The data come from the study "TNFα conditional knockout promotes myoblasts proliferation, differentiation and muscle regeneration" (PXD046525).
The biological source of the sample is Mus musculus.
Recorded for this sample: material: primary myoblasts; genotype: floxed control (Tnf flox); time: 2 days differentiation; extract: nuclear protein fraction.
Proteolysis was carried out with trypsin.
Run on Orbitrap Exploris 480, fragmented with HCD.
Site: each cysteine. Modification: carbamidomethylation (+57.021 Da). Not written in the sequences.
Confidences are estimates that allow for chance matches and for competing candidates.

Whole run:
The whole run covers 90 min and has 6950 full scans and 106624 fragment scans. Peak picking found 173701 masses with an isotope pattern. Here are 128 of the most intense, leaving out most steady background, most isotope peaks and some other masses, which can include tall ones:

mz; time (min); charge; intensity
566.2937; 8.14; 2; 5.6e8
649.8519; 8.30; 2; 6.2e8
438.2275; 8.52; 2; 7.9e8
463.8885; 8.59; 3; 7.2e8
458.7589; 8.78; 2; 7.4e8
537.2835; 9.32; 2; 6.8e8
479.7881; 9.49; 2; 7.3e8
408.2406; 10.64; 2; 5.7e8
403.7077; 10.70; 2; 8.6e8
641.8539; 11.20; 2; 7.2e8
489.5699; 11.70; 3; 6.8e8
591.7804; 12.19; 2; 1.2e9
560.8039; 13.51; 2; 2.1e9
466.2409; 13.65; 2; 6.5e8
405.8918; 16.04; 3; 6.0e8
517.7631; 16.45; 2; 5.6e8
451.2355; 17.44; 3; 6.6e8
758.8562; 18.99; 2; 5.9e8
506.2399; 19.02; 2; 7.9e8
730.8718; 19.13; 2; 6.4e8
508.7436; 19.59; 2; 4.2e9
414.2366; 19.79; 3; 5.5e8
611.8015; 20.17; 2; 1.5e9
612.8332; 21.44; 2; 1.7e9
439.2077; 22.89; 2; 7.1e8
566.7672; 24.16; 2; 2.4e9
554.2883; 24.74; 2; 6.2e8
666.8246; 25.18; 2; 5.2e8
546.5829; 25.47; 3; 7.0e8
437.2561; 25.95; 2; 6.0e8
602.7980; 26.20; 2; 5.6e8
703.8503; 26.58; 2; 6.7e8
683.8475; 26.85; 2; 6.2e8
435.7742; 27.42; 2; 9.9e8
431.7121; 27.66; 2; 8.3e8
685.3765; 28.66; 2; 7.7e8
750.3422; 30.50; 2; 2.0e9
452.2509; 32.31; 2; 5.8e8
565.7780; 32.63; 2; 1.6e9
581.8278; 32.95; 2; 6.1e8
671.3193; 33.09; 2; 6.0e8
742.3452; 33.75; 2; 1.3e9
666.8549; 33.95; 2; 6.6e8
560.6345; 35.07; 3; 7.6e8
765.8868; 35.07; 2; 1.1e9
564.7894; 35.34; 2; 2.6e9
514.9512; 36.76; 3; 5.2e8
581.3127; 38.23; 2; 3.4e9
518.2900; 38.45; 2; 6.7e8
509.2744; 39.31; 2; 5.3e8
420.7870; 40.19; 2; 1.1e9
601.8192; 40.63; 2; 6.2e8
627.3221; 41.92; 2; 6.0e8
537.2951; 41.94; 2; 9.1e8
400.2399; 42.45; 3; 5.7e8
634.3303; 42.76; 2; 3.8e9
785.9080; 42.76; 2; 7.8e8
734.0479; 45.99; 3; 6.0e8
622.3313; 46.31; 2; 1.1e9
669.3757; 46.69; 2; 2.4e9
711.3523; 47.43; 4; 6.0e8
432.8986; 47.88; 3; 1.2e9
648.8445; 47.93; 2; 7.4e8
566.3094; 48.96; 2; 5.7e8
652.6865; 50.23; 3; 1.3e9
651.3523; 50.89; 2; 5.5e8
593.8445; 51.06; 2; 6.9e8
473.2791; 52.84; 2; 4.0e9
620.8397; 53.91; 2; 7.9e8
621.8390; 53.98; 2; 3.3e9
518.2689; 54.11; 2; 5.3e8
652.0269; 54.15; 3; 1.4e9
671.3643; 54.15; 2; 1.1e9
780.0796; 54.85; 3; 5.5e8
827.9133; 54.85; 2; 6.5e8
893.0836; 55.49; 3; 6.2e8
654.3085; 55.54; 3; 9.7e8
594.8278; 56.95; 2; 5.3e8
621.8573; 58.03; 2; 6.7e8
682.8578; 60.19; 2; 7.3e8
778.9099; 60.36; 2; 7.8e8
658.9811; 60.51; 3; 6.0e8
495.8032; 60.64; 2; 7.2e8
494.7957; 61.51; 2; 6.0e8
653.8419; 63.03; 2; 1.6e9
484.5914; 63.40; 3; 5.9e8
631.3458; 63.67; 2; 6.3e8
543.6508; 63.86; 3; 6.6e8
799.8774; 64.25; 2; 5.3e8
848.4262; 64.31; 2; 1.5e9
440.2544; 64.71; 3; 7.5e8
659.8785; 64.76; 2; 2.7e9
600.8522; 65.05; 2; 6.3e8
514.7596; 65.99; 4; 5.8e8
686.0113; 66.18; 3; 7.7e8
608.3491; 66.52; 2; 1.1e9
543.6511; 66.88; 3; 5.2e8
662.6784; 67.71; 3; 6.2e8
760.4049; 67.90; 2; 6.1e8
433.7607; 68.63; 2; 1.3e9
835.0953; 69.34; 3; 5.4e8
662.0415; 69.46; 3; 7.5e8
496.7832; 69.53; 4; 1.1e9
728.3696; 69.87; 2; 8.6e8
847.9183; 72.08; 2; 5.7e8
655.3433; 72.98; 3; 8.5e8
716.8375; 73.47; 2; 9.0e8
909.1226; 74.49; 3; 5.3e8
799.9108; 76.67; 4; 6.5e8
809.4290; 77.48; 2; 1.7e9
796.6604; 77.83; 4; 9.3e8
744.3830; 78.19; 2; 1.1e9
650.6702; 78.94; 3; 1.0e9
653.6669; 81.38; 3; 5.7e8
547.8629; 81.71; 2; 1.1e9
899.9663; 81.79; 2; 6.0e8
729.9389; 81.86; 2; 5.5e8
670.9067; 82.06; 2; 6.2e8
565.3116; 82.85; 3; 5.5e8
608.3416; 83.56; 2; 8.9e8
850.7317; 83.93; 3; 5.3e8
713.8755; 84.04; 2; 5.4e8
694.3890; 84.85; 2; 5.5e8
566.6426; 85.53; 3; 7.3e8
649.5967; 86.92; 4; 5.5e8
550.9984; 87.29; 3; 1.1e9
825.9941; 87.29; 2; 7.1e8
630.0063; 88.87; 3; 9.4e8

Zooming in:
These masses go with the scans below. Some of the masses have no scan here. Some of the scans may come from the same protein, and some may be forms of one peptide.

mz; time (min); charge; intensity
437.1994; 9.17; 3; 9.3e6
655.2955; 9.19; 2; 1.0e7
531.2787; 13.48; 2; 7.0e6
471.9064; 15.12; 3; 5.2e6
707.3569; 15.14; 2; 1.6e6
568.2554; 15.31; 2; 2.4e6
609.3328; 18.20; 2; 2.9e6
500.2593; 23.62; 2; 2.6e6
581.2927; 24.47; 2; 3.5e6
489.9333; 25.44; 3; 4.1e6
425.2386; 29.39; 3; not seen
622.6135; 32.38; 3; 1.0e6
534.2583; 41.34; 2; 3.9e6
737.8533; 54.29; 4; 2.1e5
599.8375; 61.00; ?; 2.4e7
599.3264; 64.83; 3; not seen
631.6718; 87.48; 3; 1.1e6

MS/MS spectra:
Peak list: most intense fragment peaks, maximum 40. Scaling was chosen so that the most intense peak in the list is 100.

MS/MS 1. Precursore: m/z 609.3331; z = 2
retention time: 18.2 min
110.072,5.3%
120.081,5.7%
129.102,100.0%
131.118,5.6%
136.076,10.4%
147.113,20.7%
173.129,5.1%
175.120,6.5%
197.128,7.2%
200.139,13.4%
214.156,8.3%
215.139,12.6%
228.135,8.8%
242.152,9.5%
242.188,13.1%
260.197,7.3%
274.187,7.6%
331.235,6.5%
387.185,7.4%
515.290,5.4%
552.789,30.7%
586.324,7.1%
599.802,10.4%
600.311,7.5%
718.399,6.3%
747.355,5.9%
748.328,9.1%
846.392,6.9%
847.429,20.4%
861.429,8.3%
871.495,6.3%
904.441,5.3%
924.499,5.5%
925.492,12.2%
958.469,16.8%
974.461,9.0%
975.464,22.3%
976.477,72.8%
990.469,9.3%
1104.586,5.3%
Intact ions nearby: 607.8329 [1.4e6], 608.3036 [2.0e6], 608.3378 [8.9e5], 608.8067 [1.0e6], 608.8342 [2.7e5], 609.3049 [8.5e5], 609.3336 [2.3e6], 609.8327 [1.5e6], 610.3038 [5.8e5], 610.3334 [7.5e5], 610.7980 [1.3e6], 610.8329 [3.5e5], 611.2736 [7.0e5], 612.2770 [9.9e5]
Candidates, best first:
- LKEENCIALK (99%)
Protein: Golgin B1 (Golgb1, E9QAH1)
Identified fragments: 147.113 y1 +K, 260.197 y2 +L, 331.235 y3 +A, 718.399 y6 +NCI, 847.429 y7 +E, 976.477 y8 +E, 1104.586 y9 +K, 552.789 y9++, 242.188 b2 +LK, 958.469 b8, 129.102 y1-H2O, 387.185 internal KEE

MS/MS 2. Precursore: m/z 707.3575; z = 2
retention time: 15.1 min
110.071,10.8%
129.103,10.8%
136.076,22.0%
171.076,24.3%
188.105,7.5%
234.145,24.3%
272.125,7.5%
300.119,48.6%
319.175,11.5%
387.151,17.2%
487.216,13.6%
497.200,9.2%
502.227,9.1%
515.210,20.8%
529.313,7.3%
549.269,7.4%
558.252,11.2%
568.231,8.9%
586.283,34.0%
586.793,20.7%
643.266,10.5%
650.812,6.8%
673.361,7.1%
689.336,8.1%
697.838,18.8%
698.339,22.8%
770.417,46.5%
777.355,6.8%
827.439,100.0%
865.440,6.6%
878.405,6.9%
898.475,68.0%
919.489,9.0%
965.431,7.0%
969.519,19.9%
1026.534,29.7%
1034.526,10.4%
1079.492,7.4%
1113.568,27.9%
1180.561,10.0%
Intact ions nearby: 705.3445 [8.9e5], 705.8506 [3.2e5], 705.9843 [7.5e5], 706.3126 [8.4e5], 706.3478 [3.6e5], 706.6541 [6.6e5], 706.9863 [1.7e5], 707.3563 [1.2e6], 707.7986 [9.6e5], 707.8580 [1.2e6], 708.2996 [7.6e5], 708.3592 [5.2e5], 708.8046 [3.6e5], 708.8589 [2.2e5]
Candidates, best first:
- LEHDKEIWESK (99%)
Protein: Golgin B1 (Golgb1, E9QAH1)
Identified fragments: 234.145 y2 +SK, 549.269 y4 +WE, 919.489 y7 +KEI, 1034.526 y8 +D, 586.283 y9++ +H, 650.812 y10++ +E, 865.440 b7, 1180.561 b9 +WE, 129.103 y1-H2O, 698.339 prec-H2O++, 110.071 Imm-H

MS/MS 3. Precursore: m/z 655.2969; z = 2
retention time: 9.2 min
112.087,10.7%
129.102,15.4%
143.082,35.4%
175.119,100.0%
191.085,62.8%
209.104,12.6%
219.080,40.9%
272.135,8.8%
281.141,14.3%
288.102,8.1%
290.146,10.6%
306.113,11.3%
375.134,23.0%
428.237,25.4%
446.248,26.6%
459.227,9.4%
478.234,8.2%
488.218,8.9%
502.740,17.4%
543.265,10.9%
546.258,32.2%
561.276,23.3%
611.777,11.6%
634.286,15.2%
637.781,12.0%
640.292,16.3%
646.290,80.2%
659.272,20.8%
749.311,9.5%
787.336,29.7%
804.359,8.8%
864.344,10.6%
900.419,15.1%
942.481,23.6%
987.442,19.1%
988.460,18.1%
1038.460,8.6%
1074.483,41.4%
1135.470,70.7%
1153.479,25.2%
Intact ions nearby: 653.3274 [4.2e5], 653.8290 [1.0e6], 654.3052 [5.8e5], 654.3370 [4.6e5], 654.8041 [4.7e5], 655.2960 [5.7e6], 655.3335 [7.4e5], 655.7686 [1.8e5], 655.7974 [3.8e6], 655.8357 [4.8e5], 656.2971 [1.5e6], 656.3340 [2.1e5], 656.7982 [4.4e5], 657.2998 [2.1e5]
Candidates, best first:
- SMSSLQDDRDR (99%)
Protein: Golgin B1 (Golgb1, E9QAH1)
Identified fragments: 175.119 y1 +R, 290.146 y2 +D, 446.248 y3 +R, 561.276 y4 +D, 804.359 y6 +QD, 459.227 y7++ +L, 502.740 y8++ +S, 546.258 y9++ +S, 611.777 y10++ +M, 219.080 b2 +SM, 306.113 b3 +S, 634.286 b6 +SLQ, 749.311 b7 +D, 864.344 b8 +D, 1135.470 b10 +RD, 272.135 y2-H2O, 428.237 y3-H2O, 543.265 y4-H2O, 659.272 y5-NH3, 787.336 y6-NH3, 900.419 y7-NH3, 987.442 y8-NH3, 1074.483 y9-NH3, 288.102 b3-H2O, 375.134 b4-H2O, 488.218 b5-H2O, 191.085 a2, 646.290 prec-H2O++, 112.087 Imm-R-NH3

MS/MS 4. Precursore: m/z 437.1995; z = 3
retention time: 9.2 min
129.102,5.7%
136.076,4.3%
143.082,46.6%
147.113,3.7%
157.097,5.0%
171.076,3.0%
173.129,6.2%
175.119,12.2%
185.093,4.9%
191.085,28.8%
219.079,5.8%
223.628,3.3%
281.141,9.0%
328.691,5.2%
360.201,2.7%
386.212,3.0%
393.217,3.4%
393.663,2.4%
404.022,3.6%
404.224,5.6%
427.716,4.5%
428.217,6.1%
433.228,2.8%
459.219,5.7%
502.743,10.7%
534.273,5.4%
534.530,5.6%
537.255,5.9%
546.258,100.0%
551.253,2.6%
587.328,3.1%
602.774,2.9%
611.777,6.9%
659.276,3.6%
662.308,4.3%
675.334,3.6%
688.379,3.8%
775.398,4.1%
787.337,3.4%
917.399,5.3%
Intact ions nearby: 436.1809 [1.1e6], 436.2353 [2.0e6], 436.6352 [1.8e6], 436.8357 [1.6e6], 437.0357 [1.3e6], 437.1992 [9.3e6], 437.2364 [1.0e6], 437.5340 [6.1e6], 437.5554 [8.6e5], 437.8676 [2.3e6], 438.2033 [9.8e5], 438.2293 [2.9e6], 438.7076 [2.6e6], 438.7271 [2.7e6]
The same neutral mass as scan 3, in a different charge state and at about the same time. The peaks in common include that scan's b2, y1, y7++, y8++, y9++ and y10++.
Candidates, best first:
- SMSSLQDDRDR (99%)
Protein: Golgin B1 (Golgb1, E9QAH1)
Identified fragments: 175.119 y1 +R, 223.628 y3++ +RD, 281.141 y4++ +D, 459.219 y7++ +LQD, 502.743 y8++ +S, 546.258 y9++ +S, 611.777 y10++ +M, 219.079 b2 +SM, 659.276 y5-NH3, 787.337 y6-NH3, 537.255 y9-H2O++, 602.774 y10-H2O++, 191.085 a2

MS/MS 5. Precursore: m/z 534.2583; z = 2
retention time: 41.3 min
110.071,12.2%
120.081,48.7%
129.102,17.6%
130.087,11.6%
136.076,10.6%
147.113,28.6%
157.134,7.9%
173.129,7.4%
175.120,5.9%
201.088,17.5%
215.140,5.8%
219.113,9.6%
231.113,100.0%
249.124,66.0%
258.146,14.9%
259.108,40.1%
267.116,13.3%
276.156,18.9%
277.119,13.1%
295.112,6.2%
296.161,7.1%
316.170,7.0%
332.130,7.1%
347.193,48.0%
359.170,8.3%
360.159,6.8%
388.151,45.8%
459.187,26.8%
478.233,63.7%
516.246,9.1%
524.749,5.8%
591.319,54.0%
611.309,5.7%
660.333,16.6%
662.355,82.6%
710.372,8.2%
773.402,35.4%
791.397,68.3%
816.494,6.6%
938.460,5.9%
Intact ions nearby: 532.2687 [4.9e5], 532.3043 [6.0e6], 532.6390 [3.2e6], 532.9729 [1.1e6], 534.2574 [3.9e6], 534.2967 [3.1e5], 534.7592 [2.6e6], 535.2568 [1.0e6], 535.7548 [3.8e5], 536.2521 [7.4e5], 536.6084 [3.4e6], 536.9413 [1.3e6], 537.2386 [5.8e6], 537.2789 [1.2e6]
Candidates, best first:
- EFEALMAEK (99%)
Protein: Golgin B1 (Golgb1, E9QAH1)
Identified fragments: 147.113 y1 +K, 276.156 y2 +E, 347.193 y3 +A, 478.233 y4 +M, 591.319 y5 +L, 296.161 y5++, 662.355 y6 +A, 791.397 y7 +E, 938.460 y8 +F, 277.119 b2 +EF, 129.102 y1-H2O, 130.087 y1-NH3, 258.146 y2-H2O, 259.108 b2-H2O, 388.151 b3-H2O, 459.187 b4-H2O, 249.124 a2, 201.088 internal EA, 316.170 internal ALM, 332.130 internal MAE, 120.081 Imm-F

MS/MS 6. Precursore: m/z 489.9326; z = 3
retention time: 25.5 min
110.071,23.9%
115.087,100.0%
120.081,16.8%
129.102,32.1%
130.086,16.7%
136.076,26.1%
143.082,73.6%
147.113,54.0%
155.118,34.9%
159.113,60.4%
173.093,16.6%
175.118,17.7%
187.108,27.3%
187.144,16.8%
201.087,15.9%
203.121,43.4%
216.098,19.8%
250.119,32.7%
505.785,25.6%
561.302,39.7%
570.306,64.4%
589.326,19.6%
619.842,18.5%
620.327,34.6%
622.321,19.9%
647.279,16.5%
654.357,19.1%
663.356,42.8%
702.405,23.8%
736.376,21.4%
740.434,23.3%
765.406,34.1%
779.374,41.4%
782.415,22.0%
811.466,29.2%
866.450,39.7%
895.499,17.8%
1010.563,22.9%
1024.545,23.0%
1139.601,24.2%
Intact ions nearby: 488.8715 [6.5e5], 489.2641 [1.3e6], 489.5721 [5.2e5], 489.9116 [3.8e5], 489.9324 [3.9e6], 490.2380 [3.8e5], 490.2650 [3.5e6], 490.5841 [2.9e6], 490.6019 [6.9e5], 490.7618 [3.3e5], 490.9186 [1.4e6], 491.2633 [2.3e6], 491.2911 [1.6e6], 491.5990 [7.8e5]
Candidates, best first:
- AASVEAQAHTELLK (99%)
Protein: Golgin B1 (Golgb1, E9QAH1)
Identified fragments: 147.113 y1 +K, 187.144 y3++ +LL, 740.434 y6 +HTE, 811.466 y7 +A, 1010.563 y9 +AQ, 505.785 y9++, 1139.601 y10 +E, 570.306 y10++, 619.842 y11++ +V, 663.356 y12++ +S, 143.082 b2 +AA, 129.102 y1-H2O, 130.086 y1-NH3, 561.302 y10-H2O++, 654.357 y12-H2O++, 115.087 a2, 159.113 internal SV-CO, 173.093 internal EA-CO, 187.108 internal SV, 201.087 internal EA, 110.071 Imm-H

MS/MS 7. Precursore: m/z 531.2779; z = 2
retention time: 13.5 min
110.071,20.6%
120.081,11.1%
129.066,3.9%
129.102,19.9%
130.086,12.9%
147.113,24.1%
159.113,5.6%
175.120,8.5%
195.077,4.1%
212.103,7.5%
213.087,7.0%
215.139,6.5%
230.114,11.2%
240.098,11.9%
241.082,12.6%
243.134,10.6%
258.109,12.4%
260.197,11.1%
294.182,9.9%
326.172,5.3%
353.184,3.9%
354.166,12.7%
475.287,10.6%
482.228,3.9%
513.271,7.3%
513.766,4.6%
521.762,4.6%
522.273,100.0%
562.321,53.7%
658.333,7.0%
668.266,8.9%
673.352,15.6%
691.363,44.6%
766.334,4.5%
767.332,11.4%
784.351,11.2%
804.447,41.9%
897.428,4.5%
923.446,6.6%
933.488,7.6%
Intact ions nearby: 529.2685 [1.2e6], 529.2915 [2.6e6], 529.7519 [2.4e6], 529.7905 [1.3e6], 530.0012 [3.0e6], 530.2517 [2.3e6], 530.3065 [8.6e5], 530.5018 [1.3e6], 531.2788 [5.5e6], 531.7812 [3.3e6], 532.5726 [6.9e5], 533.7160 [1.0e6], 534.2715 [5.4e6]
Candidates, best first:
- QELESSQLK (99%)
Protein: Golgin B1 (Golgb1, E9QAH1)
Identified fragments: 147.113 y1 +K, 260.197 y2 +L, 475.287 y4 +SQ, 562.321 y5 +S, 691.363 y6 +E, 804.447 y7 +L, 933.488 y8 +E, 258.109 b2 +QE, 129.102 y1-H2O, 130.086 y1-NH3, 673.352 y6-H2O, 240.098 b2-H2O, 241.082 b2-NH3, 353.184 b3-H2O, 354.166 b3-NH3, 482.228 b4-H2O, 784.351 b7-H2O, 897.428 b8-H2O, 230.114 a2, 522.273 prec-H2O++, 215.139 internal EL-CO, 243.134 internal EL

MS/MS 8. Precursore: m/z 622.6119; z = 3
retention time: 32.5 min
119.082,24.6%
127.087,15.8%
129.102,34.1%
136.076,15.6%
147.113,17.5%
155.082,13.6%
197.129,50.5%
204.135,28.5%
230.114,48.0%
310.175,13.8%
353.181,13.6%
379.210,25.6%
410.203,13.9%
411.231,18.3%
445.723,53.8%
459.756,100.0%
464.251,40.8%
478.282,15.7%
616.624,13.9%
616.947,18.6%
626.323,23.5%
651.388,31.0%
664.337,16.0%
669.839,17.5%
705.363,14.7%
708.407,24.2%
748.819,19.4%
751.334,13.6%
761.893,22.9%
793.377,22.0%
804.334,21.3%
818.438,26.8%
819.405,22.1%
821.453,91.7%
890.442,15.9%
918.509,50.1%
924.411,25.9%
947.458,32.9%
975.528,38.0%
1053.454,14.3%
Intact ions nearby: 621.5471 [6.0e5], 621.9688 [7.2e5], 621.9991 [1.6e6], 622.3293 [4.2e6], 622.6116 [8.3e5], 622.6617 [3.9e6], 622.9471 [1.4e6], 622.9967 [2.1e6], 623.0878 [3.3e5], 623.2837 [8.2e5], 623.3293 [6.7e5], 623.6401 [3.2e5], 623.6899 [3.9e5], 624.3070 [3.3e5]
Candidates, best first:
- QLQDAEQEMEEMKEK (90%)
Protein: Golgin B1 (Golgb1, E9QAH1)
Identified fragments: 147.113 y1 +K, 664.337 y5, 793.377 y6 +E, 924.411 y7 +M, 1053.454 y8 +E, 748.819 y12++, 129.102 y1-H2O, 804.334 y13-NH3++, 353.181 b3-NH3, 616.947 prec-NH3+++

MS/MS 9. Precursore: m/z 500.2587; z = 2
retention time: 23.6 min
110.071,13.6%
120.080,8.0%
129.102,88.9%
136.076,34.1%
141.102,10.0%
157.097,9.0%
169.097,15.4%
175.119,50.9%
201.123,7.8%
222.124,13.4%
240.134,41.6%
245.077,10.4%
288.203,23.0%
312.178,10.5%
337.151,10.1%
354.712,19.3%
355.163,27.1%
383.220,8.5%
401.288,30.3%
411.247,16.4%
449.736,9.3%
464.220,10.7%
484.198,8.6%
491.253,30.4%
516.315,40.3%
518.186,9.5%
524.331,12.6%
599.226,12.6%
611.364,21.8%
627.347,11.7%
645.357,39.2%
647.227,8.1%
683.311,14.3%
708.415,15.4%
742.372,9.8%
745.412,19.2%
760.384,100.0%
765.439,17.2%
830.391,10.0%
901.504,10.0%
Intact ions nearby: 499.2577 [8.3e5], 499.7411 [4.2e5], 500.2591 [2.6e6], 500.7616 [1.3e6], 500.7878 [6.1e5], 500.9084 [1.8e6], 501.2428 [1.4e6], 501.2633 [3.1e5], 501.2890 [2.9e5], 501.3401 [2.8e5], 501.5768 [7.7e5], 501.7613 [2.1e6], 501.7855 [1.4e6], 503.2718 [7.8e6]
Candidates, best first:
- [Gln->pyro-Glu]-QKDEDLLR (99%)
Protein: Golgin B1 (Golgb1, E9QAH1)
Identified fragments: 175.119 y1 +R, 288.203 y2 +L, 401.288 y3 +L, 516.315 y4 +D, 645.357 y5 +E, 760.384 y6 +D, 240.134 b2 +[Gln->pyro-Glu]-QK, 355.163 b3 +D, 599.226 b5 +ED, 627.347 y5-H2O, 742.372 y6-H2O, 222.124 b2-H2O, 337.151 b3-H2O, 491.253 prec-H2O++, 245.077 internal DE
Likely co-fragmented peptide: QEYDEAGPSIVHR, charge 3, m/z 500.91; its peaks: 312.178 y2, 411.247 y3, 524.331 y4, 611.364 y5, 708.415 y6, 765.439 y7

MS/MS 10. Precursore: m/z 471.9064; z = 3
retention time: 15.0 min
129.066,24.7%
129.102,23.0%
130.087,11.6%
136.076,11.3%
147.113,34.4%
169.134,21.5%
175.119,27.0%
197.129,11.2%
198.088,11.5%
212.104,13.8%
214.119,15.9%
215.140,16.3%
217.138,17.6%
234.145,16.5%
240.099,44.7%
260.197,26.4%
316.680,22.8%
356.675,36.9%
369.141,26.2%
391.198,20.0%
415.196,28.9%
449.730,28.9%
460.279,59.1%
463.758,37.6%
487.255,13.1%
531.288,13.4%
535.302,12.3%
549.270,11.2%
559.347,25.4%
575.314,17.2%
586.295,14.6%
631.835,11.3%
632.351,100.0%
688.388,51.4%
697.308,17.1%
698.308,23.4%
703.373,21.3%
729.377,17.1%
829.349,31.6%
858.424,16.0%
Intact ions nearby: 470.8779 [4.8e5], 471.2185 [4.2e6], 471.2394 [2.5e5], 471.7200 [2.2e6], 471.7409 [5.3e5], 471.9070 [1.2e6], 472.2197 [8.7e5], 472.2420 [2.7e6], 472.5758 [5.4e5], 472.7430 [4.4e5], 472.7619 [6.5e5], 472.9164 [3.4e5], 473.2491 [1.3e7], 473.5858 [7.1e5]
Same neutral mass as scan 2, at another charge and at about the same time. Recurring here: that scan's y2, y4 and y9++.
Candidates, best first:
- LEHDKEIWESK (90%)
Protein: Golgin B1 (Golgb1, E9QAH1)
Identified fragments: 147.113 y1 +K, 234.145 y2 +S, 549.270 y4 +WE, 586.295 y9++, 391.198 y9+++, 129.102 y1-H2O, 130.087 y1-NH3, 215.140 a2

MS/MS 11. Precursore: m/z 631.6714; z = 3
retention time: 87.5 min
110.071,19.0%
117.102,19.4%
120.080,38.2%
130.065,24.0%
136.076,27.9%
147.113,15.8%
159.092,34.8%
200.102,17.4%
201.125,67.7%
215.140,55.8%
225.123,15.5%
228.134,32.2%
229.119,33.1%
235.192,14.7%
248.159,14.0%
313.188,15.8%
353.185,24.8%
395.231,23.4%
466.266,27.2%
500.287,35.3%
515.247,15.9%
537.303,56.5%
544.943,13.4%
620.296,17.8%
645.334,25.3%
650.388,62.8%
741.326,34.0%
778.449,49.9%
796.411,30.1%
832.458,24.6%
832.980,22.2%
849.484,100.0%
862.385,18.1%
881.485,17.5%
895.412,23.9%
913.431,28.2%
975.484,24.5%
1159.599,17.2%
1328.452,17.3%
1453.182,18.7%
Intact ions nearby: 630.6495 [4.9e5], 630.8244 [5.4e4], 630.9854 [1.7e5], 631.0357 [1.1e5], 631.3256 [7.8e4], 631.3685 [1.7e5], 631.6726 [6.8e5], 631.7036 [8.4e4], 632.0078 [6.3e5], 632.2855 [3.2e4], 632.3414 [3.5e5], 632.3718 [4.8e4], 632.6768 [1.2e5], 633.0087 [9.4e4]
Candidates, best first:
- ELQGSLDSTLAQLAAFTK (99%)
Protein: Golgin B1 (Golgb1, E9QAH1)
Identified fragments: 147.113 y1 +K, 248.159 y2 +T, 395.231 y3 +F, 466.266 y4 +A, 537.303 y5 +A, 650.388 y6 +L, 778.449 y7 +Q, 849.484 y8 +A, 515.247 b5, 832.458 y8-NH3, 225.123 b2-H2O, 353.185 b3-H2O, 913.431 b9-H2O, 215.140 a2, 200.102 internal AQ, 201.125 internal SL, 229.119 internal LD, 313.188 internal LAQ, 120.080 Imm-F

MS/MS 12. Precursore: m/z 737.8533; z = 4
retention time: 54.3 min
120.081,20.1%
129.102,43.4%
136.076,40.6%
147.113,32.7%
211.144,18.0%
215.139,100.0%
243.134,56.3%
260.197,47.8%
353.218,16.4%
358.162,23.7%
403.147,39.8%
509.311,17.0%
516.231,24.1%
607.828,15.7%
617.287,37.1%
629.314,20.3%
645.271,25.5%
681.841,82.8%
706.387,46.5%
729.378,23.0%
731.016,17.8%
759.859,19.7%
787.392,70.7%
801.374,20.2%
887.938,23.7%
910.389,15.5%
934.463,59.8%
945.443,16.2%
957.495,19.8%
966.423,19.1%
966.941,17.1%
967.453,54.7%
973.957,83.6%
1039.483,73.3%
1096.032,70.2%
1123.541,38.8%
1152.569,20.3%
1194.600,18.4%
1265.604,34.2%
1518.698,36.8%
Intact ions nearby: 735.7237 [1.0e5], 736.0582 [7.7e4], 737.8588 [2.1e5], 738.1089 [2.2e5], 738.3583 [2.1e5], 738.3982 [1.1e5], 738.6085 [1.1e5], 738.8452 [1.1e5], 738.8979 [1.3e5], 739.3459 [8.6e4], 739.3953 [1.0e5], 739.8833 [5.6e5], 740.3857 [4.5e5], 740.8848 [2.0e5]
Candidates, best first:
- LEDSEAILMGDGAKPGVSETFSSHDDIK (90%)
Protein: Golgin B1 (Golgb1, E9QAH1)
Identified fragments: 147.113 y1 +K, 260.197 y2 +I, 801.374 y7, 1518.698 y14, 759.859 y14++, 887.938 y17++ +GAK, 945.443 y18++ +D, 973.957 y19++ +G, 1039.483 y20++ +M, 1096.032 y21++ +L, 731.016 y21+++, 1152.569 y22++ +I, 243.134 b2 +LE, 358.162 b3 +D, 645.271 b6 +SEA, 129.102 y1-H2O, 215.139 a2, 403.147 internal DSEA, 120.081 Imm-F

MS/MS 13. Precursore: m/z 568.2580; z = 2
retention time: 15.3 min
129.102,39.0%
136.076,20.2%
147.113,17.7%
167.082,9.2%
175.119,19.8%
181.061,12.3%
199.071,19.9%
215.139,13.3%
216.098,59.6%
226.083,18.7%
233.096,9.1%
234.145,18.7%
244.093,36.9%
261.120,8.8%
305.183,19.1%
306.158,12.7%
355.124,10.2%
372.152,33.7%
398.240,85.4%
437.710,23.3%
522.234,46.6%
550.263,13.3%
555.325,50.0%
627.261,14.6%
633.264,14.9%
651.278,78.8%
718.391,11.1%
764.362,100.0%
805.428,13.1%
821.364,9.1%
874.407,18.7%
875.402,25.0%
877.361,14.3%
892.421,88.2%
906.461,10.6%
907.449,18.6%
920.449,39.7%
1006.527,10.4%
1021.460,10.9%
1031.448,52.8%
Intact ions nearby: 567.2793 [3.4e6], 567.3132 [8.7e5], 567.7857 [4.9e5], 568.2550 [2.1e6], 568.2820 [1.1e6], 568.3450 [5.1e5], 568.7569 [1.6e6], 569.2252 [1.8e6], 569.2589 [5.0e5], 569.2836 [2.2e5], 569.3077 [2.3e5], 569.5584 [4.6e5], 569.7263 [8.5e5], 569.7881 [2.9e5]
Candidates, best first:
- NEQLESEMR (99%)
Protein: Golgin B1 (Golgb1, E9QAH1)
Identified fragments: 175.119 y1 +R, 306.158 y2 +M, 522.234 y4 +SE, 651.278 y5 +E, 764.362 y6 +L, 892.421 y7 +Q, 1021.460 y8 +E, 244.093 b2 +NE, 372.152 b3 +Q, 633.264 y5-H2O, 874.407 y7-H2O, 437.710 y7-H2O++, 226.083 b2-H2O, 355.124 b3-NH3, 216.098 a2

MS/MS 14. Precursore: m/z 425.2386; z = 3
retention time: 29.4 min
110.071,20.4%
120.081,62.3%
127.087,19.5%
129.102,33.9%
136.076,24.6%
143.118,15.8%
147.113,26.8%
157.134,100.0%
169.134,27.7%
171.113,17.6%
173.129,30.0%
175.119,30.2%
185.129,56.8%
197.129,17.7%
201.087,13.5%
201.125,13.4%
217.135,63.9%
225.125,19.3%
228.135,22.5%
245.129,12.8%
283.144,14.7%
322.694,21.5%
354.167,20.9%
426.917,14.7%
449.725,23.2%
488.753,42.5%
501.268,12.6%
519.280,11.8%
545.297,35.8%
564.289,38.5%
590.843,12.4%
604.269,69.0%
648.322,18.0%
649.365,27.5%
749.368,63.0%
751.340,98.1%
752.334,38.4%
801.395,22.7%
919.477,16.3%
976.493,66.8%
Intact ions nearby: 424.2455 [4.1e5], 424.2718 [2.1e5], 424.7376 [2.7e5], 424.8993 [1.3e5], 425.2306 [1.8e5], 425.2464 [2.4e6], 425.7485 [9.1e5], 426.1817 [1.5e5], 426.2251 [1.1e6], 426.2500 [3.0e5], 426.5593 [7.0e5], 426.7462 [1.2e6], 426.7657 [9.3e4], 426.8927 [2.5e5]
Candidates, best first:
- LALGGLTEDKEK (99%)
Protein: Golgin B1 (Golgb1, E9QAH1)
Identified fragments: 147.113 y1 +K, 519.280 y4 +DKE, 648.322 y5 +E, 749.368 y6 +T, 919.477 y8 +GL, 976.493 y9 +G, 488.753 y9++, 545.297 y10++ +L, 185.129 b2 +LA, 129.102 y1-H2O, 501.268 y4-H2O, 157.134 a2, 228.135 internal LGG

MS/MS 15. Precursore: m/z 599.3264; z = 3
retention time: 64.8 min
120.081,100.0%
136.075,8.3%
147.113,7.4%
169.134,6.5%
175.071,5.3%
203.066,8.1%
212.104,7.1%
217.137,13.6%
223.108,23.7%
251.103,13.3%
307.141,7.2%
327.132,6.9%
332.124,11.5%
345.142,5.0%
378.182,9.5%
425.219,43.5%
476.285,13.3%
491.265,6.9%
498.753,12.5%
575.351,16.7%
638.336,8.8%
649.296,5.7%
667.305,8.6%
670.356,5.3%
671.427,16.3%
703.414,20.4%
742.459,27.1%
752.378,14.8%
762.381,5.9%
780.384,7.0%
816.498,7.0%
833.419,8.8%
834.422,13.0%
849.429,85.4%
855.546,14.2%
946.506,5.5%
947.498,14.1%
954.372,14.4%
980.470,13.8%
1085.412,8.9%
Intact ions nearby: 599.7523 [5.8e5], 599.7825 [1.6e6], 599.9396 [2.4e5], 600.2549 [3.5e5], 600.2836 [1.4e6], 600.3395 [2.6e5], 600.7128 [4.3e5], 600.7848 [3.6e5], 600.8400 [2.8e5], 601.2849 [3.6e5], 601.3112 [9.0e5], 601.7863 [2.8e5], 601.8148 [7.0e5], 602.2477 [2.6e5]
Candidates, best first:
- AHVEETLAEIQVSLTR (90%)
Protein: Golgin B1 (Golgb1, E9QAH1)
Identified fragments: 476.285 y4, 575.351 y5 +V, 703.414 y6 +Q, 816.498 y7 +I, 667.305 b6, 780.384 b7 +L, 980.470 b9 +AE, 649.296 b6-H2O, 762.381 b7-H2O, 833.419 b8-H2O, 752.378 b14-NH3++
Likely co-fragmented peptide: DSFPNFLACK, charge 2, m/z 599.78; its peaks: 147.113 y1, 203.066 b2, 307.141 y2, 378.182 y3, 491.265 y4, 638.336 y5, 849.429 y7

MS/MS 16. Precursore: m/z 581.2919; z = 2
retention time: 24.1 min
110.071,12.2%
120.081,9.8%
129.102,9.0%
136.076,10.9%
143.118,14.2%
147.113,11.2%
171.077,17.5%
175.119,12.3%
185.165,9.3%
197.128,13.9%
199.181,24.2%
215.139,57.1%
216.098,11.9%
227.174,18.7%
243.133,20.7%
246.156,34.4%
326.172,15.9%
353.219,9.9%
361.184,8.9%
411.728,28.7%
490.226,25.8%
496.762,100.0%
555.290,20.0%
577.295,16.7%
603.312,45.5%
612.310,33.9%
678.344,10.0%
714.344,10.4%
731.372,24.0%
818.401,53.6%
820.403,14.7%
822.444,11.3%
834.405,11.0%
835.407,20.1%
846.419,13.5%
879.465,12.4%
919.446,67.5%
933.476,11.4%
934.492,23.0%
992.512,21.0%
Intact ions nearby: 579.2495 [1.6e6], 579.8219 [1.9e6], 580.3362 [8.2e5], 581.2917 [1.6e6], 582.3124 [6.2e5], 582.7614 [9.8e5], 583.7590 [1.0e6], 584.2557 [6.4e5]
Candidates, best first:
- ELTSQLEDAR (99%)
Protein: Golgin B1 (Golgb1, E9QAH1)
Identified fragments: 175.119 y1 +R, 246.156 y2 +A, 361.184 y3 +D, 490.226 y4 +E, 603.312 y5 +L, 731.372 y6 +Q, 818.401 y7 +S, 919.446 y8 +T, 243.133 b2 +EL, 714.344 y6-NH3, 326.172 b3-H2O, 215.139 a2, 216.098 internal SQ

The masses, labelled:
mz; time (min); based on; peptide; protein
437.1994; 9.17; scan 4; SMSSLQDDRDR; Golgb1
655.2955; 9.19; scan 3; SMSSLQDDRDR; Golgb1
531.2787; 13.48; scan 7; QELESSQLK; Golgb1
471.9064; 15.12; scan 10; LEHDKEIWESK; Golgb1
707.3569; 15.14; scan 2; LEHDKEIWESK; Golgb1
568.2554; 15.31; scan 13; NEQLESEMR; Golgb1
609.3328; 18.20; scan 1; LKEENCIALK; Golgb1
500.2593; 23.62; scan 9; [Gln->pyro-Glu]-QKDEDLLR; Golgb1
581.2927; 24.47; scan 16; ELTSQLEDAR; Golgb1
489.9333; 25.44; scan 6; AASVEAQAHTELLK; Golgb1
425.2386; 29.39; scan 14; LALGGLTEDKEK; Golgb1
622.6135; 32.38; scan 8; QLQDAEQEMEEMKEK; Golgb1
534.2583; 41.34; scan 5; EFEALMAEK; Golgb1
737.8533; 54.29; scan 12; LEDSEAILMGDGAKPGVSETFSSHDDIK; Golgb1
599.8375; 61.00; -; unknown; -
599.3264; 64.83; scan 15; AHVEETLAEIQVSLTR; Golgb1
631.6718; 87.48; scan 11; ELQGSLDSTLAQLAAFTK; Golgb1

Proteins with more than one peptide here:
- Scans 1, 2, 3, 4, 5, 6, 7, 8, 9, 10, 11, 12, 13, 14, 15 and 16: 14 peptides of Golgin B1 (Golgb1, E9QAH1). These scans cover residues 1306-1328, 1522-1533, 1611-1625, 1688-1696, 1756-1783, 1898-1906, 2065-2072, 2100-2115, 2122-2150, 2175-2184, 2204-2214 and 2235-2244 of its 3197 residues.